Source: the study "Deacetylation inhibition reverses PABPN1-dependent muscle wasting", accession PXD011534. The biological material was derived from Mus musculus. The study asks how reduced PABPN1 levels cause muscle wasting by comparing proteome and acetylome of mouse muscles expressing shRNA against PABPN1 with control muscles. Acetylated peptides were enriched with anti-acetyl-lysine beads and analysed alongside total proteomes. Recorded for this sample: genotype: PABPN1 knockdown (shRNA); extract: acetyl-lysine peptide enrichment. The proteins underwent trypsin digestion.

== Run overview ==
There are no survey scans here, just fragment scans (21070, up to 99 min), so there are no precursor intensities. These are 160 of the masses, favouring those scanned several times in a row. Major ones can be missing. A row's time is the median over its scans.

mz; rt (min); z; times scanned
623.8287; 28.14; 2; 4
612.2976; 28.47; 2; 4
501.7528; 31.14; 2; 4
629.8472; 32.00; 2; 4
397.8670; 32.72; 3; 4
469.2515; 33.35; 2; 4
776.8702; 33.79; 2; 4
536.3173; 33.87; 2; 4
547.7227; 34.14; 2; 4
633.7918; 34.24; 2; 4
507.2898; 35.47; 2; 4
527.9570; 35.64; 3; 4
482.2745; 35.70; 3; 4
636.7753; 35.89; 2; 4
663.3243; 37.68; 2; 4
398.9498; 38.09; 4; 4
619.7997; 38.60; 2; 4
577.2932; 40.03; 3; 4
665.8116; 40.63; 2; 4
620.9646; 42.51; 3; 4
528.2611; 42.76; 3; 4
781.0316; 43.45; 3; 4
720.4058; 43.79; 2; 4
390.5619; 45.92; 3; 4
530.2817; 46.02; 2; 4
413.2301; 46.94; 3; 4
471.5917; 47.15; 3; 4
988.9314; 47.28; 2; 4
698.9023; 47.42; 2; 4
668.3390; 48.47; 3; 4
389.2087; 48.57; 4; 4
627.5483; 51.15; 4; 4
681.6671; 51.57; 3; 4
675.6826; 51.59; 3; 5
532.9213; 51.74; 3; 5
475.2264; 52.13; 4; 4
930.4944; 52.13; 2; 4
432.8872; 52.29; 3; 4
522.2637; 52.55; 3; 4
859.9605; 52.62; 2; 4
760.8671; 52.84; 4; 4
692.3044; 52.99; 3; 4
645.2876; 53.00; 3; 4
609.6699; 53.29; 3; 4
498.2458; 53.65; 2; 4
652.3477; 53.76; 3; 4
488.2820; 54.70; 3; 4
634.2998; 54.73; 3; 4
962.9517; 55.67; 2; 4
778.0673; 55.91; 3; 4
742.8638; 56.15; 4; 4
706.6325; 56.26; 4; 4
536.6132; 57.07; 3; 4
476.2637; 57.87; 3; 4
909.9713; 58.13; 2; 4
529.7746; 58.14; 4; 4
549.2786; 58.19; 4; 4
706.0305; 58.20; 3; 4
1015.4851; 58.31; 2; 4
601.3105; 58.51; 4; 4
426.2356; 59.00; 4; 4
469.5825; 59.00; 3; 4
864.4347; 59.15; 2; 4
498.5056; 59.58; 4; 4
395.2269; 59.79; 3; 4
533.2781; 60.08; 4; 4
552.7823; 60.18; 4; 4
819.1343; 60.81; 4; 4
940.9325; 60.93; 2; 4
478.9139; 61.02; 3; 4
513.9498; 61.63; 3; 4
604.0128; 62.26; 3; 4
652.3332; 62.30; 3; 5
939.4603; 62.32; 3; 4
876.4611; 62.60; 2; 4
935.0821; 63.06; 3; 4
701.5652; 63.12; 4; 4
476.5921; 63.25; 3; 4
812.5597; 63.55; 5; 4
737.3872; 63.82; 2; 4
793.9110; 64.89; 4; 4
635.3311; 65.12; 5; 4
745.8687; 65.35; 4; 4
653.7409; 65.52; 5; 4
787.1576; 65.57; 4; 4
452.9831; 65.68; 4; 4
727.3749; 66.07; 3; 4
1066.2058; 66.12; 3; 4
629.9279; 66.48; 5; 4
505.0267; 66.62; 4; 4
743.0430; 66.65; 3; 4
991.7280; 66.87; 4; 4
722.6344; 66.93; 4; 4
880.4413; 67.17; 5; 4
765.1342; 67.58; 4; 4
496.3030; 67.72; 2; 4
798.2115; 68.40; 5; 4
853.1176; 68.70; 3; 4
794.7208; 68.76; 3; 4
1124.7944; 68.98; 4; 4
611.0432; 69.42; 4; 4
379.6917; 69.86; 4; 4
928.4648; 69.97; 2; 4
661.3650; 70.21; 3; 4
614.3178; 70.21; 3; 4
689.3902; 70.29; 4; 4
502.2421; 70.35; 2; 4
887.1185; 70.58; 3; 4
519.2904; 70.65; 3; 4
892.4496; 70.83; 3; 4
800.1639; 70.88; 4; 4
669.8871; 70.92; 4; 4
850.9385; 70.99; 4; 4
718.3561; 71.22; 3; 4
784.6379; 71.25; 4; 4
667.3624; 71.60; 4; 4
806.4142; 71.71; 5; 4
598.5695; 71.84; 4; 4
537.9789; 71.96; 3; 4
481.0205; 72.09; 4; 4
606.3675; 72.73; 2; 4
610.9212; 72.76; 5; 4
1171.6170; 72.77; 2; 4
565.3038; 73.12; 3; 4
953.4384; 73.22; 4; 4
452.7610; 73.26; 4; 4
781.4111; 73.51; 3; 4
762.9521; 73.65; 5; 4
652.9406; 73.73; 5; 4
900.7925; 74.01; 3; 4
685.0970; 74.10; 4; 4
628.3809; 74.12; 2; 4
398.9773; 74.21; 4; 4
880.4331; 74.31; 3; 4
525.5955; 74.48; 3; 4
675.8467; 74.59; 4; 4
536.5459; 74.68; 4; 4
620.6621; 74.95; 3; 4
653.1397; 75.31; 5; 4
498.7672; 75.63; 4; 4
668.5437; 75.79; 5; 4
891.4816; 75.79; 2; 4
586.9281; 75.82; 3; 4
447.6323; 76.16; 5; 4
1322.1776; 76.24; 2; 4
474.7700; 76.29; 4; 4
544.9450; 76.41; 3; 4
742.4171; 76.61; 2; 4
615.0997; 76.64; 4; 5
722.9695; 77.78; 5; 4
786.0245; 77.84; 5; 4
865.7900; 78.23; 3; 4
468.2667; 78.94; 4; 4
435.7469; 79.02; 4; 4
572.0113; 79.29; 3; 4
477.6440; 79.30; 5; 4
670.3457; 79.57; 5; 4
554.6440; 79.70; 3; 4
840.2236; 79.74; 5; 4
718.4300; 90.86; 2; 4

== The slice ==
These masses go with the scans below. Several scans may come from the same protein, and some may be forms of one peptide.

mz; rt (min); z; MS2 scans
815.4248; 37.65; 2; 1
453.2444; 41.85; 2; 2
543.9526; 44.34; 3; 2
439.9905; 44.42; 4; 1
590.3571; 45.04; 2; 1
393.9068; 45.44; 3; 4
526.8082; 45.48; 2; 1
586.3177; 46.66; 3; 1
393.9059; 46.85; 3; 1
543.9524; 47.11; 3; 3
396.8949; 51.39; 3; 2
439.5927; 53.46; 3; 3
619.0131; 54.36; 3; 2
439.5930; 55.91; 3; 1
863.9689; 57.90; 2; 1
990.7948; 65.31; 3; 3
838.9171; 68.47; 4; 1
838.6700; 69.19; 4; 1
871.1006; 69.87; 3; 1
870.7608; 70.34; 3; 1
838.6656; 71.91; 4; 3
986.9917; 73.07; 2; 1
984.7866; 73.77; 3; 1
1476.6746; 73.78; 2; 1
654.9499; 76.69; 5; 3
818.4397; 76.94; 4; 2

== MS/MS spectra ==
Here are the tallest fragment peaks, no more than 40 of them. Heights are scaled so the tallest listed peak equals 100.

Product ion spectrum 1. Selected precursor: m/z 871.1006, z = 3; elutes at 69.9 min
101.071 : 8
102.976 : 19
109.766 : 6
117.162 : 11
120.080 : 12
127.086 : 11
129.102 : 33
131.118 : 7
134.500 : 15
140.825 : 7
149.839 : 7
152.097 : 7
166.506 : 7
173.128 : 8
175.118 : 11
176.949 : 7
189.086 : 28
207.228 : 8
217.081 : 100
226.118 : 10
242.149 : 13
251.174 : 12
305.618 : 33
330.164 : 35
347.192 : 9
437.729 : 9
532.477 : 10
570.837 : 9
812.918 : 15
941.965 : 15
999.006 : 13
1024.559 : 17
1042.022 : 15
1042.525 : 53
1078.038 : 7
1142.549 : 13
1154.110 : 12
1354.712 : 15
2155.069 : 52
Peptide call: unassigned

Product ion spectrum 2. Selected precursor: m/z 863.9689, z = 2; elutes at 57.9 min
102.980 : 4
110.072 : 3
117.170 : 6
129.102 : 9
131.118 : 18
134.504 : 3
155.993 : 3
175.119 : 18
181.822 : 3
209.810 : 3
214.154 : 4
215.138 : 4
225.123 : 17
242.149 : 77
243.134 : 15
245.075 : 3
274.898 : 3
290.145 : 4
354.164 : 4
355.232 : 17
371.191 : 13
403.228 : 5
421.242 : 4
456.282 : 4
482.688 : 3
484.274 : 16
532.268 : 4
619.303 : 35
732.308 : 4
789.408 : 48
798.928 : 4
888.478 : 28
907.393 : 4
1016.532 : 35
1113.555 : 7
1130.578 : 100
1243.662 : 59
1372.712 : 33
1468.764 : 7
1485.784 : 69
Peptide call: IQLELNQVK[+42.0106]SEIDR, probability 99%
Peaks accounted for: 175.12: y1+, 214.15: a2+, 215.14: LE-CO internal, 225.12: b2-NH3+, 242.15: b2+, 243.13: LE internal, 290.15: y2+, 355.23: b3+, 371.19: QLE internal, 403.23: y3+, 456.28: a4+, 484.27: b4+, 532.27: y4+, 619.30: y5+, 789.41: y6+, 888.48: y7+, 1016.53: y8+, 1113.56: y9-NH3+, 1130.58: y9+, 1243.66: y10+, 1372.71: y11+, 1468.76: y12-NH3+, 1485.78: y12+

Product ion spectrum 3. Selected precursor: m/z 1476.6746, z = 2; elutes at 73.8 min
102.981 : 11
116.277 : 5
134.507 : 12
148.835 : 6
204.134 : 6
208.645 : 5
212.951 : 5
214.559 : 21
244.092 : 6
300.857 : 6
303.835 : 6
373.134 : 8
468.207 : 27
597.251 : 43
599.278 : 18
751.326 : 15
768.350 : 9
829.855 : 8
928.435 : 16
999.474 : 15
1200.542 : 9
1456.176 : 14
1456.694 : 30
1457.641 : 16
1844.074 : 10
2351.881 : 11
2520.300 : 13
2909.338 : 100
Peptide call: [-17.0265]-QIDQEK[+42.0106]SELQASLEEAEASLEHEEGK, probability 90%
Peaks accounted for: 204.13: y2+, 373.13: DQE internal, 468.21: b4+, 597.25: b5+, 599.28: y5+, 928.44: y8+, 999.47: y9+, 1457.64: y13+

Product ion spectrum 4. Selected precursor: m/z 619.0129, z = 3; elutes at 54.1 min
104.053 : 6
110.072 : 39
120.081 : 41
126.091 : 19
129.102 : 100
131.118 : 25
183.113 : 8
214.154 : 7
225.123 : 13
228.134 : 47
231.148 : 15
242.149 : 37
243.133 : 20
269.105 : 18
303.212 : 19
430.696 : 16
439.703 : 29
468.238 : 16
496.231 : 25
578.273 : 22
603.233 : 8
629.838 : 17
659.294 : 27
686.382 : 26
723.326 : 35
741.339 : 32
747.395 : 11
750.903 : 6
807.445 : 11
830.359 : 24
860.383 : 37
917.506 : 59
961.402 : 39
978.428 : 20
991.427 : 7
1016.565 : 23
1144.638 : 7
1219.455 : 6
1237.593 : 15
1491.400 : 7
Against scan 2, this peptide measures about 128.09 Da heavier. The peaks in common include that scan's b2+. Moved by the same mass: scan 2's y1+ to 303.21 (y2+ here), y5+ to 747.40 (y6+ here), y6+ to 917.51 (y7+ here), y7+ to 1016.57 (y8+ here), y8+ to 1144.64 (y9+ here).
Peptide call: IQLELNQVK[+42.0106]SEIDRK, probability 99%
Peaks accounted for: 126.09: Imm-K(ac)-NH3, 129.10: y1-H2O+, 214.15: a2+, 225.12: b2-NH3+, 242.15: b2+, 303.21: y2+, 629.84: y10++, 686.38: y11++, 747.40: y6+, 750.90: y12++, 807.45: y13++, 917.51: y7+, 1016.57: y8+, 1144.64: y9+

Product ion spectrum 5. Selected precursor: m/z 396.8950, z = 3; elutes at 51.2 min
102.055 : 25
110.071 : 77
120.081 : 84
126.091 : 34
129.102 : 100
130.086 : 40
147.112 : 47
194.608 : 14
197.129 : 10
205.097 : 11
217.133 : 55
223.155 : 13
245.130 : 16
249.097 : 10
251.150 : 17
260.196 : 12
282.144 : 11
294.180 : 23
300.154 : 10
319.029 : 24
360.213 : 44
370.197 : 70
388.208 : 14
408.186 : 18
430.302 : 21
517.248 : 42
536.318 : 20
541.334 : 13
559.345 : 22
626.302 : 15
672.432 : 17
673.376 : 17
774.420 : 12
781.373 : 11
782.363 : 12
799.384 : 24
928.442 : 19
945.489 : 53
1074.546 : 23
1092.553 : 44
Peptide call: HIHELEK[+42.0106]IK, probability 99%
Peaks accounted for: 102.06: Imm-E, 110.07: Imm-H, 126.09: Imm-K(ac)-NH3, 129.10: y1-H2O+, 130.09: y1-NH3+, 147.11: y1+, 194.61: b3++, 223.16: a2+, 251.15: b2+, 260.20: y2+, 282.14: EK[+42.0106]-H2O internal, 300.15: EK[+42.0106] internal, 360.21: a3+, 370.20: b3-H2O+, 388.21: b3+, 430.30: y3+, 517.25: b4+, 541.33: y4-H2O+, 559.35: y4+, 672.43: y5+

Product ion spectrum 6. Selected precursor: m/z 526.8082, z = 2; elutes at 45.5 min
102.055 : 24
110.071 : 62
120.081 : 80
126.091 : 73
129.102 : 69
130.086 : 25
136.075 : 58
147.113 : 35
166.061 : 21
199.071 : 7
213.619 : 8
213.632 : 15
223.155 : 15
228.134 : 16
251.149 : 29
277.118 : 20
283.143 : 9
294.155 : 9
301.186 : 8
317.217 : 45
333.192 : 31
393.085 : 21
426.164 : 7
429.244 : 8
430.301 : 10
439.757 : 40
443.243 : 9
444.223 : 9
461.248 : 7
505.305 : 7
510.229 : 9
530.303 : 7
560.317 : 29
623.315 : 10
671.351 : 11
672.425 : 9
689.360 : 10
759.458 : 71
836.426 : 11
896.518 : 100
Peptide call: IHELEK[+42.0106]IK as its M+1 isotope, probability 50%
Peaks accounted for: 102.06: Imm-E, 110.07: Imm-H, 126.09: Imm-K(ac)-NH3, 129.10: y1-H2O+, 130.09: y1-NH3+, 147.11: y1+, 223.16: a2+, 251.15: b2+, 430.30: y3+, 461.25: y7-NH3++, 672.43: y5+

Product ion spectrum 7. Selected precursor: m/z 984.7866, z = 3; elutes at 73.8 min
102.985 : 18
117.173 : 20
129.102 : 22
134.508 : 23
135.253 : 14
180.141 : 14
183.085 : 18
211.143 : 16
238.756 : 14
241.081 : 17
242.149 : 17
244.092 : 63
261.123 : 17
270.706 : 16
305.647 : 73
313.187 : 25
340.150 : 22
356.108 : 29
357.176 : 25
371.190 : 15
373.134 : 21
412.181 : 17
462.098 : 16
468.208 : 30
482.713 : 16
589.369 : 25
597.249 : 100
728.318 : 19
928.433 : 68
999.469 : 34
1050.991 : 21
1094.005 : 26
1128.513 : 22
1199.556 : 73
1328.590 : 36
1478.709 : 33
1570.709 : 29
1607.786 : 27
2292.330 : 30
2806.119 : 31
The same neutral mass as scan 3, at another charge and at about the same time. Recurring here: scan 3's b4+, b5+, y8+ and y9+.
Peptide call: [-17.0265]-QIDQEK[+42.0106]SELQASLEEAEASLEHEEGK, probability 90%
Peaks accounted for: 129.10: y1-H2O+, 242.15: LQ internal, 244.09: DQ internal, 313.19: LQA internal, 340.15: b3+, 357.18: IDQ internal, 371.19: ELQ internal, 373.13: DQE internal, 468.21: b4+, 597.25: b5+, 728.32: y6+, 928.43: y8+, 999.47: y9+, 1128.51: y10+, 1199.56: y11+, 1328.59: y12+, 1478.71: b13-NH3+, 1570.71: y14+

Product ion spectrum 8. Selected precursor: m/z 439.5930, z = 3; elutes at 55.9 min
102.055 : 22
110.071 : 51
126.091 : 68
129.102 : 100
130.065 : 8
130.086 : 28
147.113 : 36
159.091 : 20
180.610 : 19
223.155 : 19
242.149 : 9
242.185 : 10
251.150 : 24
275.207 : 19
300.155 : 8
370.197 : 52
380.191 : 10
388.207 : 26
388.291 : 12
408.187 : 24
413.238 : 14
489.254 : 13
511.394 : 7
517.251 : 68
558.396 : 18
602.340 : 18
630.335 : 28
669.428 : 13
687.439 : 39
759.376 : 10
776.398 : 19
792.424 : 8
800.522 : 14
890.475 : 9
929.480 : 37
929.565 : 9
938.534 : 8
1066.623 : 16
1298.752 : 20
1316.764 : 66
Relative to scan 5, this peptide measures about 128.09 Da heavier. Shared peaks include scan 5's b2+, b3+, b4+ and y1+. Shifted by that mass: that scan's y2+ to 388.29 (y3+ here), y3+ to 558.40 (y4+ here), y4+ to 687.44 (y5+ here), y5+ to 800.52 (y6+ here).
Peptide call: HIHELEK[+42.0106]IKK, probability 99%
Peaks accounted for: 102.06: Imm-E, 110.07: Imm-H, 126.09: Imm-K(ac)-NH3, 129.10: y1-H2O+, 130.09: y1-NH3+, 147.11: y1+, 223.16: a2+, 242.19: IK internal, 251.15: b2+, 275.21: y2+, 300.16: EK[+42.0106] internal, 370.20: b3-H2O+, 380.19: b6++, 388.21: b3+, 388.29: y3+, 413.24: LEK[+42.0106] internal, 489.25: a4+, 517.25: b4+, 558.40: y4+, 602.34: a5+, 630.34: b5+, 669.43: y5-H2O+, 687.44: y5+, 759.38: b6+, 800.52: y6+, 929.48: b7+, 929.57: y7+, 1066.62: y8+, 1316.76: precursor+

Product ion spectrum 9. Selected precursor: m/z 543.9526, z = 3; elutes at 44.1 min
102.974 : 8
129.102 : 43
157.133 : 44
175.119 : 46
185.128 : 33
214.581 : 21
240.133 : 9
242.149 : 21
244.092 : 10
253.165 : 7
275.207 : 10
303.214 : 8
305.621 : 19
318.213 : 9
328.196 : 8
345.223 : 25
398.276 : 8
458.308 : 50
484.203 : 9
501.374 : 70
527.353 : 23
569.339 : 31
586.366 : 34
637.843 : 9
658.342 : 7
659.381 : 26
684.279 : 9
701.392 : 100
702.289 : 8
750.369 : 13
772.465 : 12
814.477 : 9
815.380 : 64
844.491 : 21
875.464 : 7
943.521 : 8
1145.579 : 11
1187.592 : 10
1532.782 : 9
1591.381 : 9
Peptide call: IAEKDEEIDQLK[+42.0106]R as its M+1 isotope, probability 99%
Peaks accounted for: 157.13: a2+, 175.12: y1+, 185.13: b2+, 242.15: QL internal, 244.09: DQ internal, 328.20: y2-NH3+, 345.22: y2+, 458.31: y3+, 569.34: y4-NH3+, 586.37: y4+, 658.34: y10++, 701.39: y5+, 814.48: y6+, 815.38: b7+, 943.52: y7+, 1187.59: y9+

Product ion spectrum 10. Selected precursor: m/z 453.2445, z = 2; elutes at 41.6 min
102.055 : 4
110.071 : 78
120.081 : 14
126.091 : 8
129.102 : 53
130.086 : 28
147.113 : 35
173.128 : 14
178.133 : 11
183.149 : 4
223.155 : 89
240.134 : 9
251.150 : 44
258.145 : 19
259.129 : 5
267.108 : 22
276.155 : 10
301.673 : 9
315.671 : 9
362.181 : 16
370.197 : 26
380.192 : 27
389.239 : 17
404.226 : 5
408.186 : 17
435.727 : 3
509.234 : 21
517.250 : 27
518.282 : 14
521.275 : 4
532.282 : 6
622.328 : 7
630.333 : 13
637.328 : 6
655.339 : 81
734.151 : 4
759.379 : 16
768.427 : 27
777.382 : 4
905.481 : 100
Compared with scan 5, the neutral mass is about 283.19 Da lighter. The peaks in common include scan 5's b2+, b4+ and y1+. Shifted by that mass: scan 5's y4+ to 276.16 (y2+ here), y5+ to 389.24 (y3+ here).
Peptide call: HIHELEK, probability 99%
Peaks accounted for: 102.06: Imm-E, 110.07: Imm-H, 129.10: y1-H2O+, 130.09: y1-NH3+, 147.11: y1+, 223.16: a2+, 251.15: b2+, 258.15: y2-H2O+, 259.13: b4++, 267.11: HE internal, 276.16: y2+, 315.67: b5++, 370.20: b3-H2O+, 380.19: b6++, 389.24: y3+, 509.23: HELE internal, 517.25: b4+, 518.28: y4+, 630.33: b5+, 637.33: y5-H2O+, 655.34: y5+, 759.38: b6+, 768.43: y6+, 905.48: precursor+

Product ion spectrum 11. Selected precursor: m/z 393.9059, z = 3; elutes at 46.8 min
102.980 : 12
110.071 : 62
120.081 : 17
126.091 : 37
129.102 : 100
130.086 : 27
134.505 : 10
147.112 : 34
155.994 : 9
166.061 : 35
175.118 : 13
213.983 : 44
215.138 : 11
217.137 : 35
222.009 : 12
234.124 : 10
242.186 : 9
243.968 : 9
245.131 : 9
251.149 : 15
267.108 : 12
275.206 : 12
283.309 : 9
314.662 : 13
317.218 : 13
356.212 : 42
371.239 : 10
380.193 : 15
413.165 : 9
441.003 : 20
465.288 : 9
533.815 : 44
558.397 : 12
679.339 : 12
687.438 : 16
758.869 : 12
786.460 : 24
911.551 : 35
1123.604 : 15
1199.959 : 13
Compared with scan 8, the neutral mass is about 137.06 Da lighter. Recurring here: that scan's y1+, y4+ and y5+. Shifted by that mass: that scan's b3+ to 251.15 (b2+ here), b4+ to 380.19 (b3+ here).
Peptide call: IHELEKIK[+42.0106]K, probability 50%; IHELEK[+42.0106]IKK, probability 50%
The doubt is over which residue is modified.
Fragments explained for the first candidate: 110.07: Imm-H, 126.09: Imm-K(ac)-NH3, 129.10: y1-H2O+, 130.09: y1-NH3+, 147.11: y1+, 251.15: b2+, 317.22: y2+, 356.21: y8+++, 380.19: b3+, 465.29: y7++, 533.82: y8++, 558.40: y4+, 687.44: y5+, 911.55: y7-H2O+

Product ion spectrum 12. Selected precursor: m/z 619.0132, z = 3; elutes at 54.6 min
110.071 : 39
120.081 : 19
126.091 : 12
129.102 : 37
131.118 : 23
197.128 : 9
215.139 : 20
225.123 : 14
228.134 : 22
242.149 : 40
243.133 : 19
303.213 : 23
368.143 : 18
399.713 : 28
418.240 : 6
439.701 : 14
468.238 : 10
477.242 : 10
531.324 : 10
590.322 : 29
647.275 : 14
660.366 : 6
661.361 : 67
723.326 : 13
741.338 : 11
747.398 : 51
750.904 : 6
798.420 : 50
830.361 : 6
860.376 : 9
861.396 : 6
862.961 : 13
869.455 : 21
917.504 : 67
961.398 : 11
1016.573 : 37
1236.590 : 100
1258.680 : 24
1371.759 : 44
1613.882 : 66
The same precursor as scan 4 and at about the same time. The peaks in common include that scan's b2+, y2+, y6+, y7+, y8+ and y12++.
Peptide call: IQLELNQVK[+42.0106]SEIDRK, probability 99%
Peaks accounted for: 126.09: Imm-K(ac)-NH3, 129.10: y1-H2O+, 225.12: b2-NH3+, 242.15: b2+, 303.21: y2+, 418.24: y3+, 531.32: y4+, 660.37: y5+, 747.40: y6+, 750.90: y12++, 862.96: y14-NH3++, 917.50: y7+, 1016.57: y8+, 1258.68: y10+, 1371.76: y11+, 1613.88: y13+

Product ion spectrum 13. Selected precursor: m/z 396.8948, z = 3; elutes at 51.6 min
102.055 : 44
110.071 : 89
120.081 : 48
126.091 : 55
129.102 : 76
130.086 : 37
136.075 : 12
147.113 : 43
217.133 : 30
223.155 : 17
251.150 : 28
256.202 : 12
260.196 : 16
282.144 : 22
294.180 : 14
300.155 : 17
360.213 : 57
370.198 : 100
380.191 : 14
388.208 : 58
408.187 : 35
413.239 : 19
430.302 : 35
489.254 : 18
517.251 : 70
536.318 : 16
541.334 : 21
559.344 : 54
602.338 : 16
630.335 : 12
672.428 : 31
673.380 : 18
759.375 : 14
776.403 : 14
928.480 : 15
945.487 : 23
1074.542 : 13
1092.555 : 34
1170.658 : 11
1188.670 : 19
Same precursor as scan 5 and at about the same time. Shared peaks include scan 5's b2+, b3+, b4+, y1+, y2+, y3+, y4+ and y5+.
Peptide call: HIHELEK[+42.0106]IK, probability 99%
Peaks accounted for: 102.06: Imm-E, 110.07: Imm-H, 126.09: Imm-K(ac)-NH3, 129.10: y1-H2O+, 130.09: y1-NH3+, 147.11: y1+, 223.16: a2+, 251.15: b2+, 260.20: y2+, 282.14: EK[+42.0106]-H2O internal, 300.16: EK[+42.0106] internal, 360.21: a3+, 370.20: b3-H2O+, 380.19: b6++, 388.21: b3+, 413.24: LEK[+42.0106] internal, 430.30: y3+, 489.25: a4+, 517.25: b4+, 541.33: y4-H2O+, 559.34: y4+, 602.34: a5+, 630.34: b5+, 672.43: y5+, 759.38: b6+, 1188.67: precursor+

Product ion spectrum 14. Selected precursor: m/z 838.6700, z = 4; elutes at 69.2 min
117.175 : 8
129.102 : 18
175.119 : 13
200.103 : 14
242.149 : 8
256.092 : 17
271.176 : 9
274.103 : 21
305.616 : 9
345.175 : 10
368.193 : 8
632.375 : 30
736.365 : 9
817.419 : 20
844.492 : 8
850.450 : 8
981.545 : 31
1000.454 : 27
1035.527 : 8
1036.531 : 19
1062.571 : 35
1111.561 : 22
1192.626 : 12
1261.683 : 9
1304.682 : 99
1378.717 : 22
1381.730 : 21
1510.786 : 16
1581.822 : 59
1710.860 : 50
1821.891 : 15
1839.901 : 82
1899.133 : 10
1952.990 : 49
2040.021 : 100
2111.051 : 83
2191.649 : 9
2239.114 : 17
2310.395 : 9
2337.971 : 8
Peptide call: QIDQEK[+42.0106]SELQASLEEAEASLEHEEGKILR, probability 98%
Peaks accounted for: 175.12: y1+, 200.10: QA internal, 242.15: b2+, 271.18: y2-NH3+, 844.49: y7+, 981.55: y8+, 1000.45: b8+, 1381.73: y12+, 1510.79: y13+, 1581.82: y14+, 1710.86: y15+, 1821.89: y16-H2O+, 1839.90: y16+, 1952.99: y17+, 2040.02: y18+, 2111.05: y19+, 2239.11: y20+

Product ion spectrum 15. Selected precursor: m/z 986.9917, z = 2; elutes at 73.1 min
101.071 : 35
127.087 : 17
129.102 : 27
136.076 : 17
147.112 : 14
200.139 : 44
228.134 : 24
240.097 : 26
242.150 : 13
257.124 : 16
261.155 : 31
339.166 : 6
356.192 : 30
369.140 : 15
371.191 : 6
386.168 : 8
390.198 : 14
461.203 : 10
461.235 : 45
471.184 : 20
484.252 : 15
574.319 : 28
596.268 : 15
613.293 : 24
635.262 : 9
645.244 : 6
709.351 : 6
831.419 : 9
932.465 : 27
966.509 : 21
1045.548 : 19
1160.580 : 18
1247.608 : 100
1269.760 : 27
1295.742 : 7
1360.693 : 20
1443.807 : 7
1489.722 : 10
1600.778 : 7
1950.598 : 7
Peptide call: NLQQEISDLTEQIAEGGK, probability 99%
Peaks accounted for: 101.07: Imm-Q, 129.10: y1-H2O+, 147.11: y1+, 200.14: a2+, 228.13: b2+, 242.15: LQ internal, 257.12: QQ internal, 261.16: y3+, 339.17: b3-NH3+, 356.19: b3+, 371.19: QEI internal, 386.17: QQE internal, 390.20: y4+, 461.24: y5+, 484.25: b4+, 574.32: y6+, 596.27: b5-NH3+, 613.29: b5+, 709.35: b6-NH3+, 831.42: y8+, 932.47: y9+, 1045.55: y10+, 1160.58: y11+, 1247.61: y12+, 1360.69: y13+, 1489.72: y14+, 1600.78: y15-NH3+

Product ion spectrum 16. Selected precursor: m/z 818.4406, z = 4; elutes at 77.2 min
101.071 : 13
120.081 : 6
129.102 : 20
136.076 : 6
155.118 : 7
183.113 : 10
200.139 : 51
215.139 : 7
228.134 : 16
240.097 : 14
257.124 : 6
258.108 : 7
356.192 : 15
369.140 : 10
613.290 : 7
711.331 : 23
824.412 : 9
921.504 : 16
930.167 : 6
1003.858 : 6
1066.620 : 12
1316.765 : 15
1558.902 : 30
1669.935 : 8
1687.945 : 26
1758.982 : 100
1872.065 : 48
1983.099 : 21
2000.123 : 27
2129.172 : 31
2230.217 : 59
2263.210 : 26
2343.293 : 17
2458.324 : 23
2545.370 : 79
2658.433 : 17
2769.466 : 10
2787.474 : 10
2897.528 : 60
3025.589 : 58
Relative to scan 15, this peptide measures about 1297.76 Da heavier. Recurring here: scan 15's b2+, b3+ and b5+. Shifted by that mass: that scan's y3+ to 1558.90 (y13+ here), y4+ to 1687.95 (y14+ here), y5+ to 1758.98 (y15+ here), y6+ to 1872.07 (y16+ here), y8+ to 2129.17 (y18+ here).
Peptide call: NLQQEISDLTEQIAEGGKHIHELEKIK[+42.0106]K, probability 50%; NLQQEISDLTEQIAEGGKHIHELEK[+42.0106]IKK, probability 50%
The doubt is over which residue is modified.
Fragments explained for the first candidate: 101.07: Imm-Q, 129.10: y1-H2O+, 200.14: a2+, 215.14: LT internal, 228.13: b2+, 240.10: QE-H2O internal, 257.12: QQ internal, 258.11: QE internal, 356.19: b3+, 613.29: b5+, 824.41: b22+++, 1066.62: y8+, 1316.77: y10+, 1558.90: y13+, 1669.94: y14-H2O+, 1687.95: y14+, 1758.98: y15+, 1872.07: y16+, 1983.10: y17-NH3+, 2000.12: y17+, 2129.17: y18+, 2230.22: y19+, 2343.29: y20+, 2458.32: y21+, 2545.37: y22+, 2658.43: y23+, 2769.47: y24-H2O+, 2787.47: y24+, 2897.53: y25-H2O+, 3025.59: y26-H2O+

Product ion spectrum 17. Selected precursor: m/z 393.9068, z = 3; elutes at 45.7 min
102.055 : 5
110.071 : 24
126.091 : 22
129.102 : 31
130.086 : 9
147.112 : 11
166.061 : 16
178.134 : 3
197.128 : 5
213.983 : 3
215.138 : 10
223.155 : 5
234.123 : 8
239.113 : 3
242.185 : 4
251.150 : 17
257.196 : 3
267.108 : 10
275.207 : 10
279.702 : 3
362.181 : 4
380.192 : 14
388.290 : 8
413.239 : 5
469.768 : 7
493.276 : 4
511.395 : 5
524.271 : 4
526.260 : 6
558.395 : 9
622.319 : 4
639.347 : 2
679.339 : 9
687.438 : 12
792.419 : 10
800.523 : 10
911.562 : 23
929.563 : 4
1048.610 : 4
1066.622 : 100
Against scan 8, this peptide measures about 137.06 Da lighter. Shared peaks include scan 8's y1+, y2+, y3+, y4+, y5+, y6+, y7+ and y8+. Moved by the same mass: scan 8's b3+ to 251.15 (b2+ here), b4+ to 380.19 (b3+ here), b5+ to 493.28 (b4+ here), b6+ to 622.32 (b5+ here), b7+ to 792.42 (b6+ here).
Peptide call: IHELEK[+42.0106]IKK, probability 99%
Peaks accounted for: 102.06: Imm-E, 110.07: Imm-H, 126.09: Imm-K(ac)-NH3, 129.10: y1-H2O+, 130.09: y1-NH3+, 147.11: y1+, 223.16: a2+, 239.11: HE-CO internal, 242.19: IK internal, 251.15: b2+, 257.20: y2-H2O+, 267.11: HE internal, 275.21: y2+, 279.70: y4++, 362.18: b3-H2O+, 380.19: b3+, 388.29: y3+, 413.24: LEK[+42.0106] internal, 493.28: b4+, 558.40: y4+, 622.32: b5+, 687.44: y5+, 792.42: b6+, 800.52: y6+, 911.56: y7-H2O+, 929.56: y7+, 1048.61: y8-H2O+, 1066.62: y8+

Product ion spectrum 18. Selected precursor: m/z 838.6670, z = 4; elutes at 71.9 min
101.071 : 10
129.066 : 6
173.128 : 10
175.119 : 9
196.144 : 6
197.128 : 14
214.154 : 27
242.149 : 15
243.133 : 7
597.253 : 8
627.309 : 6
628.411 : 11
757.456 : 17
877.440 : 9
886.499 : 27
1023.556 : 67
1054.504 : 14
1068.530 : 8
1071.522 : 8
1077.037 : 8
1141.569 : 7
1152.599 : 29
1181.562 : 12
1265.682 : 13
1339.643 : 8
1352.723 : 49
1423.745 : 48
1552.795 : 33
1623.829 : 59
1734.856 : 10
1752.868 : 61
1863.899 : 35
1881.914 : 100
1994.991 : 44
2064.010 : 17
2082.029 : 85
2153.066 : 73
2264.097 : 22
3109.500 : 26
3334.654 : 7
Peptide call: QIDQEKSELQASLEEAEASLEHEEGK[+42.0106]ILR, probability 99%
Peaks accounted for: 101.07: a1+, 175.12: y1+, 214.15: a2+, 242.15: b2+, 243.13: EL internal, 597.25: b5-NH3+, 627.31: b11-NH3++, 628.41: y5+, 757.46: y6+, 886.50: y7+, 1023.56: y8+, 1054.50: b9-NH3+, 1068.53: y19-NH3++, 1071.52: b9+, 1077.04: y19++, 1152.60: y9+, 1265.68: y10+, 1339.64: b12-H2O+, 1352.72: y11+, 1423.75: y12+, 1552.80: y13+, 1623.83: y14+, 1734.86: y15-H2O+, 1752.87: y15+, 1863.90: y16-H2O+, 1881.91: y16+, 1994.99: y17+, 2064.01: y18-H2O+, 2082.03: y18+, 2153.07: y19+, 2264.10: y20-NH3+

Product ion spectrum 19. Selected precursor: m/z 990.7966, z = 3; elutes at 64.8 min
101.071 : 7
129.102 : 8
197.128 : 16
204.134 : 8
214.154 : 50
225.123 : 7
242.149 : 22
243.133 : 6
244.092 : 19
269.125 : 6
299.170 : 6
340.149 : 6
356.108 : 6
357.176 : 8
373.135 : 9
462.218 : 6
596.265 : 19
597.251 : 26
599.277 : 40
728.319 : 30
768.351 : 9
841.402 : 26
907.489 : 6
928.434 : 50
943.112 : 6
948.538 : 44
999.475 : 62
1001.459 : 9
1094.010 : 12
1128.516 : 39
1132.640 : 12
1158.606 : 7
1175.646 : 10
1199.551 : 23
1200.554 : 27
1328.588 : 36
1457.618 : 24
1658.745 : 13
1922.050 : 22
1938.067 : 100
Peptide call: QIDQEK[+42.0106]SELQASLEEAEASLEHEEGK as its M+1 isotope, probability 85%; QIDQEK[+42.0106]SELQ[+0.9840]ASLEEAEASLEHEEGK, probability 15%
The extra dalton could be deamidation or an isotope peak.
Fragments explained for the first candidate: 101.07: a1+, 129.10: y1-H2O+, 204.13: y2+, 214.15: a2+, 225.12: b2-NH3+, 242.15: b2+, 243.13: EL internal, 244.09: DQ internal, 340.15: b3-NH3+, 357.18: b3+, 373.14: DQE internal, 462.22: y4+, 596.27: b5-H2O+, 597.25: b5-NH3+, 599.28: y5+, 728.32: y6+, 841.40: y7+, 928.43: y8+, 999.48: y9+, 1128.52: y10+, 1199.55: y11+, 1200.55: y11+ isotope, 1328.59: y12+

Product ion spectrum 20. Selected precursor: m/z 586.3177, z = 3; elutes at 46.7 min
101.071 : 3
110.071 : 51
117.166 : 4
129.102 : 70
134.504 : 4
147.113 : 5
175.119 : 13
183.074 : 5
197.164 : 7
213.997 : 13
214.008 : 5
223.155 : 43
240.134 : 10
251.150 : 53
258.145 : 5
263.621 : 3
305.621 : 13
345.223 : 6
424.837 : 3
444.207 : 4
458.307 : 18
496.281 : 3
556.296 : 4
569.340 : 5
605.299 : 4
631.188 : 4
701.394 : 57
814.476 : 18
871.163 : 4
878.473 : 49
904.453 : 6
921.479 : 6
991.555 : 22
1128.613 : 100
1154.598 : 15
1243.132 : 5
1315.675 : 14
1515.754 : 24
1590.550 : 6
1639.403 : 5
Peptide call: KIAEKDEEIDQLK[+42.0106]R, probability 99%
Peaks accounted for: 101.07: Imm-Q, 175.12: y1+, 345.22: y2+, 444.21: AEKD internal, 458.31: y3+, 569.34: y4-NH3+, 701.39: y5+, 814.48: y6+, 1315.68: y10+, 1515.75: y12+

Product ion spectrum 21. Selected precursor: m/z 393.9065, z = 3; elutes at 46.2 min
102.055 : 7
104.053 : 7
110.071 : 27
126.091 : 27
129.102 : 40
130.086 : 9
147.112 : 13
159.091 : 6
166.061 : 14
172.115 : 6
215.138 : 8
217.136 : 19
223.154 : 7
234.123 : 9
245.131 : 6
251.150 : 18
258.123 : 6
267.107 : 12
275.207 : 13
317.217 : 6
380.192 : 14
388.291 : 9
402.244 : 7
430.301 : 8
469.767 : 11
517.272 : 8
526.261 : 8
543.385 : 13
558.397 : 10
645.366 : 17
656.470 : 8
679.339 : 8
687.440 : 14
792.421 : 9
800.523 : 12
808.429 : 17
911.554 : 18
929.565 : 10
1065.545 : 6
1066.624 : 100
Same precursor as scan 17 and at about the same time. Shared peaks include that scan's y1+, y2+, y3+, y4+, y5+, y6+, y7+ and y8+.
Peptide call: IHELEK[+42.0106]IKK, probability 85%; IHELEKIK[+42.0106]K, probability 15%
The doubt is over which residue is modified.
Fragments explained for the first candidate: 102.06: Imm-E, 110.07: Imm-H, 126.09: Imm-K(ac)-NH3, 129.10: y1-H2O+, 130.09: y1-NH3+, 147.11: y1+, 223.15: a2+, 251.15: b2+, 267.11: HE internal, 275.21: y2+, 380.19: b3+, 388.29: y3+, 558.40: y4+, 687.44: y5+, 792.42: b6+, 800.52: y6+, 911.55: y7-H2O+, 929.57: y7+, 1066.62: y8+

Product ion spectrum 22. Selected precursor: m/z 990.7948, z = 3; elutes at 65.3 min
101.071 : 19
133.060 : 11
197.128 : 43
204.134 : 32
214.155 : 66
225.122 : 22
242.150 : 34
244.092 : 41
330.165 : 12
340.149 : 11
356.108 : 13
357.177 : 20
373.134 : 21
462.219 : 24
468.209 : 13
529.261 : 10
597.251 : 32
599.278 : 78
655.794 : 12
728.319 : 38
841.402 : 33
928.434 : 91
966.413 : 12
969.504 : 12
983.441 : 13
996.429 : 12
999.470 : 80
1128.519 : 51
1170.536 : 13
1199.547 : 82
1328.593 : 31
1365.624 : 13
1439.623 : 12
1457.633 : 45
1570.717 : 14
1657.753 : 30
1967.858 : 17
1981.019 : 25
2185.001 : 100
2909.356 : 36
Peptide call: QIDQEK[+42.0106]SELQASLEEAEASLEHEEGK as its M+1 isotope, probability 80%; QIDQ[+0.9840]EK[+42.0106]SELQASLEEAEASLEHEEGK, probability 10%; QIDQEK[+42.0106]SELQ[+0.9840]ASLEEAEASLEHEEGK, probability 10%
The extra dalton could be deamidation or an isotope peak.
Fragments explained for the first candidate: 101.07: a1+, 204.13: y2+, 214.16: a2+, 225.12: b2-NH3+, 242.15: b2+, 244.09: DQ internal, 330.17: SEL internal, 340.15: b3-NH3+, 357.18: b3+, 373.13: DQE internal, 462.22: y4+, 468.21: b4-NH3+, 597.25: b5-NH3+, 599.28: y5+, 655.79: y12-H2O++, 728.32: y6+, 841.40: y7+, 928.43: y8+, 999.47: y9+, 1128.52: y10+, 1199.55: y11+, 1328.59: y12+, 1439.62: y13-H2O+, 1457.63: y13+, 1570.72: y14+, 1657.75: y15+

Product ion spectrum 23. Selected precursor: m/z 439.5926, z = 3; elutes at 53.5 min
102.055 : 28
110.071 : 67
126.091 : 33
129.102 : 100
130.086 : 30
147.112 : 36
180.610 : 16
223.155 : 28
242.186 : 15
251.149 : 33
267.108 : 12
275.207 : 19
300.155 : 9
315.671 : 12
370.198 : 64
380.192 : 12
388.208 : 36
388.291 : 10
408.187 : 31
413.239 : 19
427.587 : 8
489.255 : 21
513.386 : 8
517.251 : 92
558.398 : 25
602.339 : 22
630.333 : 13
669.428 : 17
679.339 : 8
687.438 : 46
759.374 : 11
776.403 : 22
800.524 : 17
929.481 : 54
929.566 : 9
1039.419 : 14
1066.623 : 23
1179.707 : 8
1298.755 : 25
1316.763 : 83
Same precursor as scan 8, but 2 min earlier. Recurring here: that scan's y1+, y2+, y3+, y4+, y5+, y6+, y7+ and y8+.
Peptide call: HIHELEK[+42.0106]IKK, probability 99%
Peaks accounted for: 102.06: Imm-E, 110.07: Imm-H, 126.09: Imm-K(ac)-NH3, 129.10: y1-H2O+, 130.09: y1-NH3+, 147.11: y1+, 223.16: a2+, 242.19: IK internal, 251.15: b2+, 267.11: HE internal, 275.21: y2+, 300.16: EK[+42.0106] internal, 315.67: b5++, 370.20: b3-H2O+, 380.19: b6++, 388.21: b3+, 388.29: y3+, 413.24: LEK[+42.0106] internal, 489.26: a4+, 517.25: b4+, 558.40: y4+, 602.34: a5+, 630.33: b5+, 669.43: y5-H2O+, 687.44: y5+, 759.37: b6+, 800.52: y6+, 929.48: b7+, 929.57: y7+, 1066.62: y8+, 1179.71: y9+, 1316.76: precursor+

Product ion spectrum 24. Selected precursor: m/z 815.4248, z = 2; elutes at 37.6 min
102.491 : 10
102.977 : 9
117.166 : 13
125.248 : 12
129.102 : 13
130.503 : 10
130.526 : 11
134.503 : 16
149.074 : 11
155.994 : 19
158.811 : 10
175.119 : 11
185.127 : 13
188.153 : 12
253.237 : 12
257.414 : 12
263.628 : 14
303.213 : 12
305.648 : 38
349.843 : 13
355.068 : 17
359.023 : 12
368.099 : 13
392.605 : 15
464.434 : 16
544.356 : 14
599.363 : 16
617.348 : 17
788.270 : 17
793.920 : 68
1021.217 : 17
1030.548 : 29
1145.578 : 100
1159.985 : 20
Peptide call: IAEK[+42.0106]DEEIDQLKR as its M+1 isotope, probability 99%
Peaks accounted for: 175.12: y1+, 185.13: b2+, 303.21: y2+, 544.36: y4+, 1030.55: y8+, 1145.58: y9+

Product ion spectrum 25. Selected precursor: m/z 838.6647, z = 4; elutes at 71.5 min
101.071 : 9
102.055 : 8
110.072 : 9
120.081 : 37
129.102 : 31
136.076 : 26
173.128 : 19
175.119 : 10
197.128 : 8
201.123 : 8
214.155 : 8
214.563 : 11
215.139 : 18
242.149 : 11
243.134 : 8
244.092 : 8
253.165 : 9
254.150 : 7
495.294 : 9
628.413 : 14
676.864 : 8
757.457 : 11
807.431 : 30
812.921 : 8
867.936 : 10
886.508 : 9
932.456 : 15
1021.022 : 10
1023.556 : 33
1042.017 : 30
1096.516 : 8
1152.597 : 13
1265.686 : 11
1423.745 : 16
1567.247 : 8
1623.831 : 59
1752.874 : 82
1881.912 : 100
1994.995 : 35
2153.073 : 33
The same precursor as scan 18 and at about the same time. Shared peaks include scan 18's y9+, y10+, y12+, y14+, y15+, y16+, y17+ and y19+.
Peptide call: QIDQEKSELQASLEEAEASLEHEEGK[+42.0106]ILR, probability 99%
Peaks accounted for: 101.07: a1+, 102.06: Imm-E, 110.07: Imm-H, 173.13: SL-CO internal, 175.12: y1+, 201.12: SL internal, 214.16: a2+, 215.14: EL-CO internal, 242.15: b2+, 243.13: EL internal, 244.09: DQ internal, 628.41: y5+, 676.86: y11++, 757.46: y6+, 867.94: y15-H2O++, 886.51: y7+, 932.46: y16-H2O++, 1023.56: y8+, 1152.60: y9+, 1265.69: y10+, 1423.75: y12+, 1623.83: y14+, 1752.87: y15+, 1881.91: y16+, 1995.00: y17+, 2153.07: y19+

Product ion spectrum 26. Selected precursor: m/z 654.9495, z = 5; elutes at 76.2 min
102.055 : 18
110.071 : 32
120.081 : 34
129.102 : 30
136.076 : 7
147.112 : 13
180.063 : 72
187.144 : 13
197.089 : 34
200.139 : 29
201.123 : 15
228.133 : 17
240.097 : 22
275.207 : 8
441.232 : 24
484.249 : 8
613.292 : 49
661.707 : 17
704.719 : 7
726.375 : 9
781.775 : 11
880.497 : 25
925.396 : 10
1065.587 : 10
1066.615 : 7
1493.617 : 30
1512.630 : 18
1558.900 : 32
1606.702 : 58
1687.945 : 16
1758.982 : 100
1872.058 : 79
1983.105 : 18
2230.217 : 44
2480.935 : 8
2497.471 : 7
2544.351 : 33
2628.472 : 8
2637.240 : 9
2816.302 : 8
Compared with scan 8, this peptide measures about 1953.95 Da heavier. Recurring here: that scan's y1+, y2+ and y8+.
Peptide call: NLQQEISDLTEQIAEGGKHIHELEK[+42.0106]IKK, probability 80%; NLQQEISDLTEQIAEGGK[+42.0106]HIHELEKIKK, probability 5%
The doubt is over which residue is modified.
Fragments explained for the first candidate: 102.06: Imm-E, 110.07: Imm-H, 129.10: y1-H2O+, 147.11: y1+, 200.14: a2+, 201.12: IS internal, 228.13: b2+, 275.21: y2+, 484.25: b4+, 613.29: b5+, 726.38: b6+, 781.78: y20+++, 1066.62: y8+, 1558.90: y13+, 1687.95: y14+, 1758.98: y15+, 1872.06: y16+, 1983.11: y17-NH3+, 2230.22: y19+

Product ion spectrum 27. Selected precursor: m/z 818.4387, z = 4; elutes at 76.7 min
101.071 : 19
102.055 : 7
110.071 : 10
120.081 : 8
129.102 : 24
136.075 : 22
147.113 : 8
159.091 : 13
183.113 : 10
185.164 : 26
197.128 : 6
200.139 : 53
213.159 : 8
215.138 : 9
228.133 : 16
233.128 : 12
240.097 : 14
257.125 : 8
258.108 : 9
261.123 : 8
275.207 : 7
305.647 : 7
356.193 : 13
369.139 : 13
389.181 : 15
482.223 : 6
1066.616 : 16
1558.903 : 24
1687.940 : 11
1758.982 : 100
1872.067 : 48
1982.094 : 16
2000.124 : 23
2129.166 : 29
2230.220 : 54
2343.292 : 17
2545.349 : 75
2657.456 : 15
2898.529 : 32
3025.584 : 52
Compared with scan 8, the neutral mass is about 1953.97 Da heavier. The peaks in common include scan 8's y1+, y2+ and y8+.
Peptide call: NLQQEISDLTEQIAEGGKHIHELEK[+42.0106]IKK, probability 90%
Peaks accounted for: 101.07: Imm-Q, 102.06: Imm-E, 110.07: Imm-H, 129.10: y1-H2O+, 147.11: y1+, 197.13: LT-H2O internal, 200.14: a2+, 215.14: LT internal, 228.13: b2+, 240.10: QE-H2O internal, 257.13: QQ internal, 258.11: QE internal, 275.21: y2+, 356.19: b3+, 1066.62: y8+, 1558.90: y13+, 1687.94: y14+, 1758.98: y15+, 1872.07: y16+, 2000.12: y17+, 2129.17: y18+, 2230.22: y19+, 2343.29: y20+, 2545.35: y22+, 2898.53: y25-NH3+, 3025.58: y26-H2O+

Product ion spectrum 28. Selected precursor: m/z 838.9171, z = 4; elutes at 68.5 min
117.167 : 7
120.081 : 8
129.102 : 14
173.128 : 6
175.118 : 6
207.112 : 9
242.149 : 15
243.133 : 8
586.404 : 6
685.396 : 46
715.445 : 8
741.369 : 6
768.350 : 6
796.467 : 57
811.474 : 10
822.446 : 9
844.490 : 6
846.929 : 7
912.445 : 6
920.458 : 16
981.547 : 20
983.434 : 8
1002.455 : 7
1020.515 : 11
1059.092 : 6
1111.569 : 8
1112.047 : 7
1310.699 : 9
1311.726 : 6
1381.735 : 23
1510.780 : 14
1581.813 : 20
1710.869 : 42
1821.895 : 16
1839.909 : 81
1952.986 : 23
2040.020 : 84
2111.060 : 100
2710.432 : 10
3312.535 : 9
Peptide call: QIDQEK[+42.0106]SELQASLEEAEASLEHEEGKILR as its M+1 isotope, probability 95%
Peaks accounted for: 175.12: y1+, 242.15: b2+, 243.13: EL internal, 586.40: y5+, 715.45: y6+, 844.49: y7+, 846.93: y15-H2O++, 912.45: b16-H2O++, 920.46: y16++, 981.55: y8+, 983.43: b8-NH3+, 1020.52: y18++, 1310.70: y11+, 1381.74: y12+, 1510.78: y13+, 1581.81: y14+, 1710.87: y15+, 1821.90: y16-H2O+, 1839.91: y16+, 1952.99: y17+, 2040.02: y18+, 2111.06: y19+

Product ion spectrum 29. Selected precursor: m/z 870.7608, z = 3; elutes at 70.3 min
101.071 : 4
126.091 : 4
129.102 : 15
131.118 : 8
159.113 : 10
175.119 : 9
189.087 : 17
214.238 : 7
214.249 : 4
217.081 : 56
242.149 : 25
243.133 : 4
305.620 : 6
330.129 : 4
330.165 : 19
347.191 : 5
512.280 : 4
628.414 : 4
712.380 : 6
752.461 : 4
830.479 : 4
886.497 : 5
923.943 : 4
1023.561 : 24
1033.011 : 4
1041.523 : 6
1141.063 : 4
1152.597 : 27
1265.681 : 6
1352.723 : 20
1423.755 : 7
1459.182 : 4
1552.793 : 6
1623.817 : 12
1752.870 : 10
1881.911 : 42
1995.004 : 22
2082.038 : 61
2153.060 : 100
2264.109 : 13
Compared with scan 25, the neutral mass is about 741.37 Da lighter. Shared peaks include that scan's y9+, y10+, y12+, y14+, y15+, y16+, y17+ and y19+.
Peptide call: SELQASLEEAEASLEHEEGK[+42.0106]ILR, probability 90%
Peaks accounted for: 101.07: Imm-Q, 126.09: Imm-K(ac)-NH3, 175.12: y1+, 189.09: a2+, 217.08: b2+, 242.15: LQ internal, 243.13: EL internal, 330.13: EEA internal, 330.17: b3+, 512.28: y8++, 628.41: y5+, 712.38: y12++, 886.50: y7+, 1023.56: y8+, 1033.01: y18-NH3++, 1041.52: y18++, 1141.06: y20++, 1152.60: y9+, 1265.68: y10+, 1352.72: y11+, 1423.76: y12+, 1552.79: y13+, 1623.82: y14+, 1752.87: y15+, 1881.91: y16+, 1995.00: y17+, 2082.04: y18+, 2153.06: y19+, 2264.11: y20-NH3+

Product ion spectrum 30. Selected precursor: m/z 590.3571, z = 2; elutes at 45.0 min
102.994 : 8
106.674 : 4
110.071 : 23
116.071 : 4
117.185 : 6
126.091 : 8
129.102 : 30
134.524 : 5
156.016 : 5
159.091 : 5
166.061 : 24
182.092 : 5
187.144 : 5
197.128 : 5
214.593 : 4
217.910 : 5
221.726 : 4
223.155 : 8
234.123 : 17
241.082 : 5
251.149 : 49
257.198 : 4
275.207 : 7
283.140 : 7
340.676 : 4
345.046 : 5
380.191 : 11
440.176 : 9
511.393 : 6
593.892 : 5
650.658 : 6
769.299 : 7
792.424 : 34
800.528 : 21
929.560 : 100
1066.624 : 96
The same neutral mass as scan 17, at another charge. Recurring here: that scan's b2+, b3+, b6+, y2+, y6+, y7+ and y8+.
Peptide call: IHELEK[+42.0106]IKK, probability 99%
Peaks accounted for: 110.07: Imm-H, 126.09: Imm-K(ac)-NH3, 129.10: y1-H2O+, 223.16: a2+, 251.15: b2+, 257.20: y2-H2O+, 275.21: y2+, 380.19: b3+, 792.42: b6+, 800.53: y6+, 929.56: y7+, 1066.62: y8+

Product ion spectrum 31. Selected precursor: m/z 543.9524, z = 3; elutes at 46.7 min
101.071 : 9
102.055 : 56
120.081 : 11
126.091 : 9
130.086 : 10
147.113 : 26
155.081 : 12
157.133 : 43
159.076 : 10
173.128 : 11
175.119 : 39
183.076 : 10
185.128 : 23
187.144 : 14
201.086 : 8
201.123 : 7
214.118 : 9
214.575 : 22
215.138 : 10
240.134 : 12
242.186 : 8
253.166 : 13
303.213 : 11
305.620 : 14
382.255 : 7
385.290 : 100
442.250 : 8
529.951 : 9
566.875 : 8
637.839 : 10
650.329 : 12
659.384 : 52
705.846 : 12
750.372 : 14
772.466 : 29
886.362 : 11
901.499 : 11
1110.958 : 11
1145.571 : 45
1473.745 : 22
Peptide call: IAEK[+42.0106]DEEIDQLKR as its M+1 isotope, probability 99%
Peaks accounted for: 101.07: Imm-Q, 102.06: Imm-E, 126.09: Imm-K(ac)-NH3, 157.13: a2+, 175.12: y1+, 185.13: b2+, 303.21: y2+, 442.25: y7-H2O++, 659.38: y5+, 772.47: y6+, 901.50: y7+, 1145.57: y9+

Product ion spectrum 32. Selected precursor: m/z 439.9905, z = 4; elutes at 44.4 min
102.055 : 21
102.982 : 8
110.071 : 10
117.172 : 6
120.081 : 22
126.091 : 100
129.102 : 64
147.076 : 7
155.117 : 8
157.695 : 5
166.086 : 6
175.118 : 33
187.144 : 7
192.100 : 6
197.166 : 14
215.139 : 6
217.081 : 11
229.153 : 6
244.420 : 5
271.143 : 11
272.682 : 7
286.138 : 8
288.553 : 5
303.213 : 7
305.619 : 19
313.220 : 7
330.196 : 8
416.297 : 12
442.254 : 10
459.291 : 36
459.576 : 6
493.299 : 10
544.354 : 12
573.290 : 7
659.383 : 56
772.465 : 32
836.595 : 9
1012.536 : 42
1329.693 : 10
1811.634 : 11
Peptide call: KIAEK[+42.0106]DEEIDQLKR, probability 98%
Peaks accounted for: 102.06: Imm-E, 126.09: Imm-K(ac)-NH3, 175.12: y1+, 272.68: y4++, 303.21: y2+, 313.22: b3+, 330.20: y5++, 416.30: y3+, 442.25: y7-H2O++, 544.35: y4+, 573.29: y9++, 659.38: y5+, 772.47: y6+, 1012.54: y8-H2O+

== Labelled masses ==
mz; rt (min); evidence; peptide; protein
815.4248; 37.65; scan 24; IAEK[+42.0106]DEEIDQLKR as its M+1 isotope; Myh4 (or a close relative)
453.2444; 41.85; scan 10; HIHELEK; Myh4 (or a close relative)
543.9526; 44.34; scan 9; IAEKDEEIDQLK[+42.0106]R as its M+1 isotope; Myh4 (or a close relative)
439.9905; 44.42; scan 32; KIAEK[+42.0106]DEEIDQLKR; Myh4 (or a close relative)
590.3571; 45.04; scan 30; IHELEK[+42.0106]IKK; Myh4 (or a close relative)
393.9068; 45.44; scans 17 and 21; IHELEK[+42.0106]IKK; Myh4 (or a close relative)
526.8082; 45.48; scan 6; IHELEK[+42.0106]IK as its M+1 isotope (uncertain); Myh4 (or a close relative), if the peptide is right
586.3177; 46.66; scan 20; KIAEKDEEIDQLK[+42.0106]R; Myh4 (or a close relative)
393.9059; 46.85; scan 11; IHELEKIK[+42.0106]K (site uncertain); Myh4 (or a close relative)
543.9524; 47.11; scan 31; IAEK[+42.0106]DEEIDQLKR as its M+1 isotope; Myh4 (or a close relative)
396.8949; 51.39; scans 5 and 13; HIHELEK[+42.0106]IK; Myh4 (or a close relative)
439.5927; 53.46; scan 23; HIHELEK[+42.0106]IKK; Myh4 (or a close relative)
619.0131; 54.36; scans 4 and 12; IQLELNQVK[+42.0106]SEIDRK; Myh4 (or a close relative)
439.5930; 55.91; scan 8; HIHELEK[+42.0106]IKK; Myh4 (or a close relative)
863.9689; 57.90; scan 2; IQLELNQVK[+42.0106]SEIDR; Myh4 (or a close relative)
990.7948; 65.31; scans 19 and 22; QIDQEK[+42.0106]SELQASLEEAEASLEHEEGK as its M+1 isotope; Myh4
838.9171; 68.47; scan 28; QIDQEK[+42.0106]SELQASLEEAEASLEHEEGKILR as its M+1 isotope; Myh4
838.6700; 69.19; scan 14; QIDQEK[+42.0106]SELQASLEEAEASLEHEEGKILR; Myh4
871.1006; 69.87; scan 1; unknown; -
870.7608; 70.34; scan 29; SELQASLEEAEASLEHEEGK[+42.0106]ILR; Myh4
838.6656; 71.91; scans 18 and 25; QIDQEKSELQASLEEAEASLEHEEGK[+42.0106]ILR; Myh4
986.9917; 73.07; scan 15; NLQQEISDLTEQIAEGGK; Myh4 (or a close relative)
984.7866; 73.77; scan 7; [-17.0265]-QIDQEK[+42.0106]SELQASLEEAEASLEHEEGK; Myh4
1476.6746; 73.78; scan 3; [-17.0265]-QIDQEK[+42.0106]SELQASLEEAEASLEHEEGK; Myh4
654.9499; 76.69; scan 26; NLQQEISDLTEQIAEGGKHIHELEK[+42.0106]IKK (site uncertain); Myh4 (or a close relative)
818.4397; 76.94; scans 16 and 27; NLQQEISDLTEQIAEGGKHIHELEK[+42.0106]IKK; Myh4 (or a close relative)

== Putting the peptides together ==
- Scans 2, 3, 4, 5, 7, 8, 9, 10, 11, 12, 13, 14, 15, 16, 17, 18, 19, 20, 21, 22, 23, 24, 25, 26, 27, 28, 29, 30, 31 and 32: 13 peptides of Myosin-4 (Myh4, Q5SX39). These scans cover residues 1508-1592 of its 1939 residues. 10 of the peptides could also come from a close relative. Scan 6 may belong here too.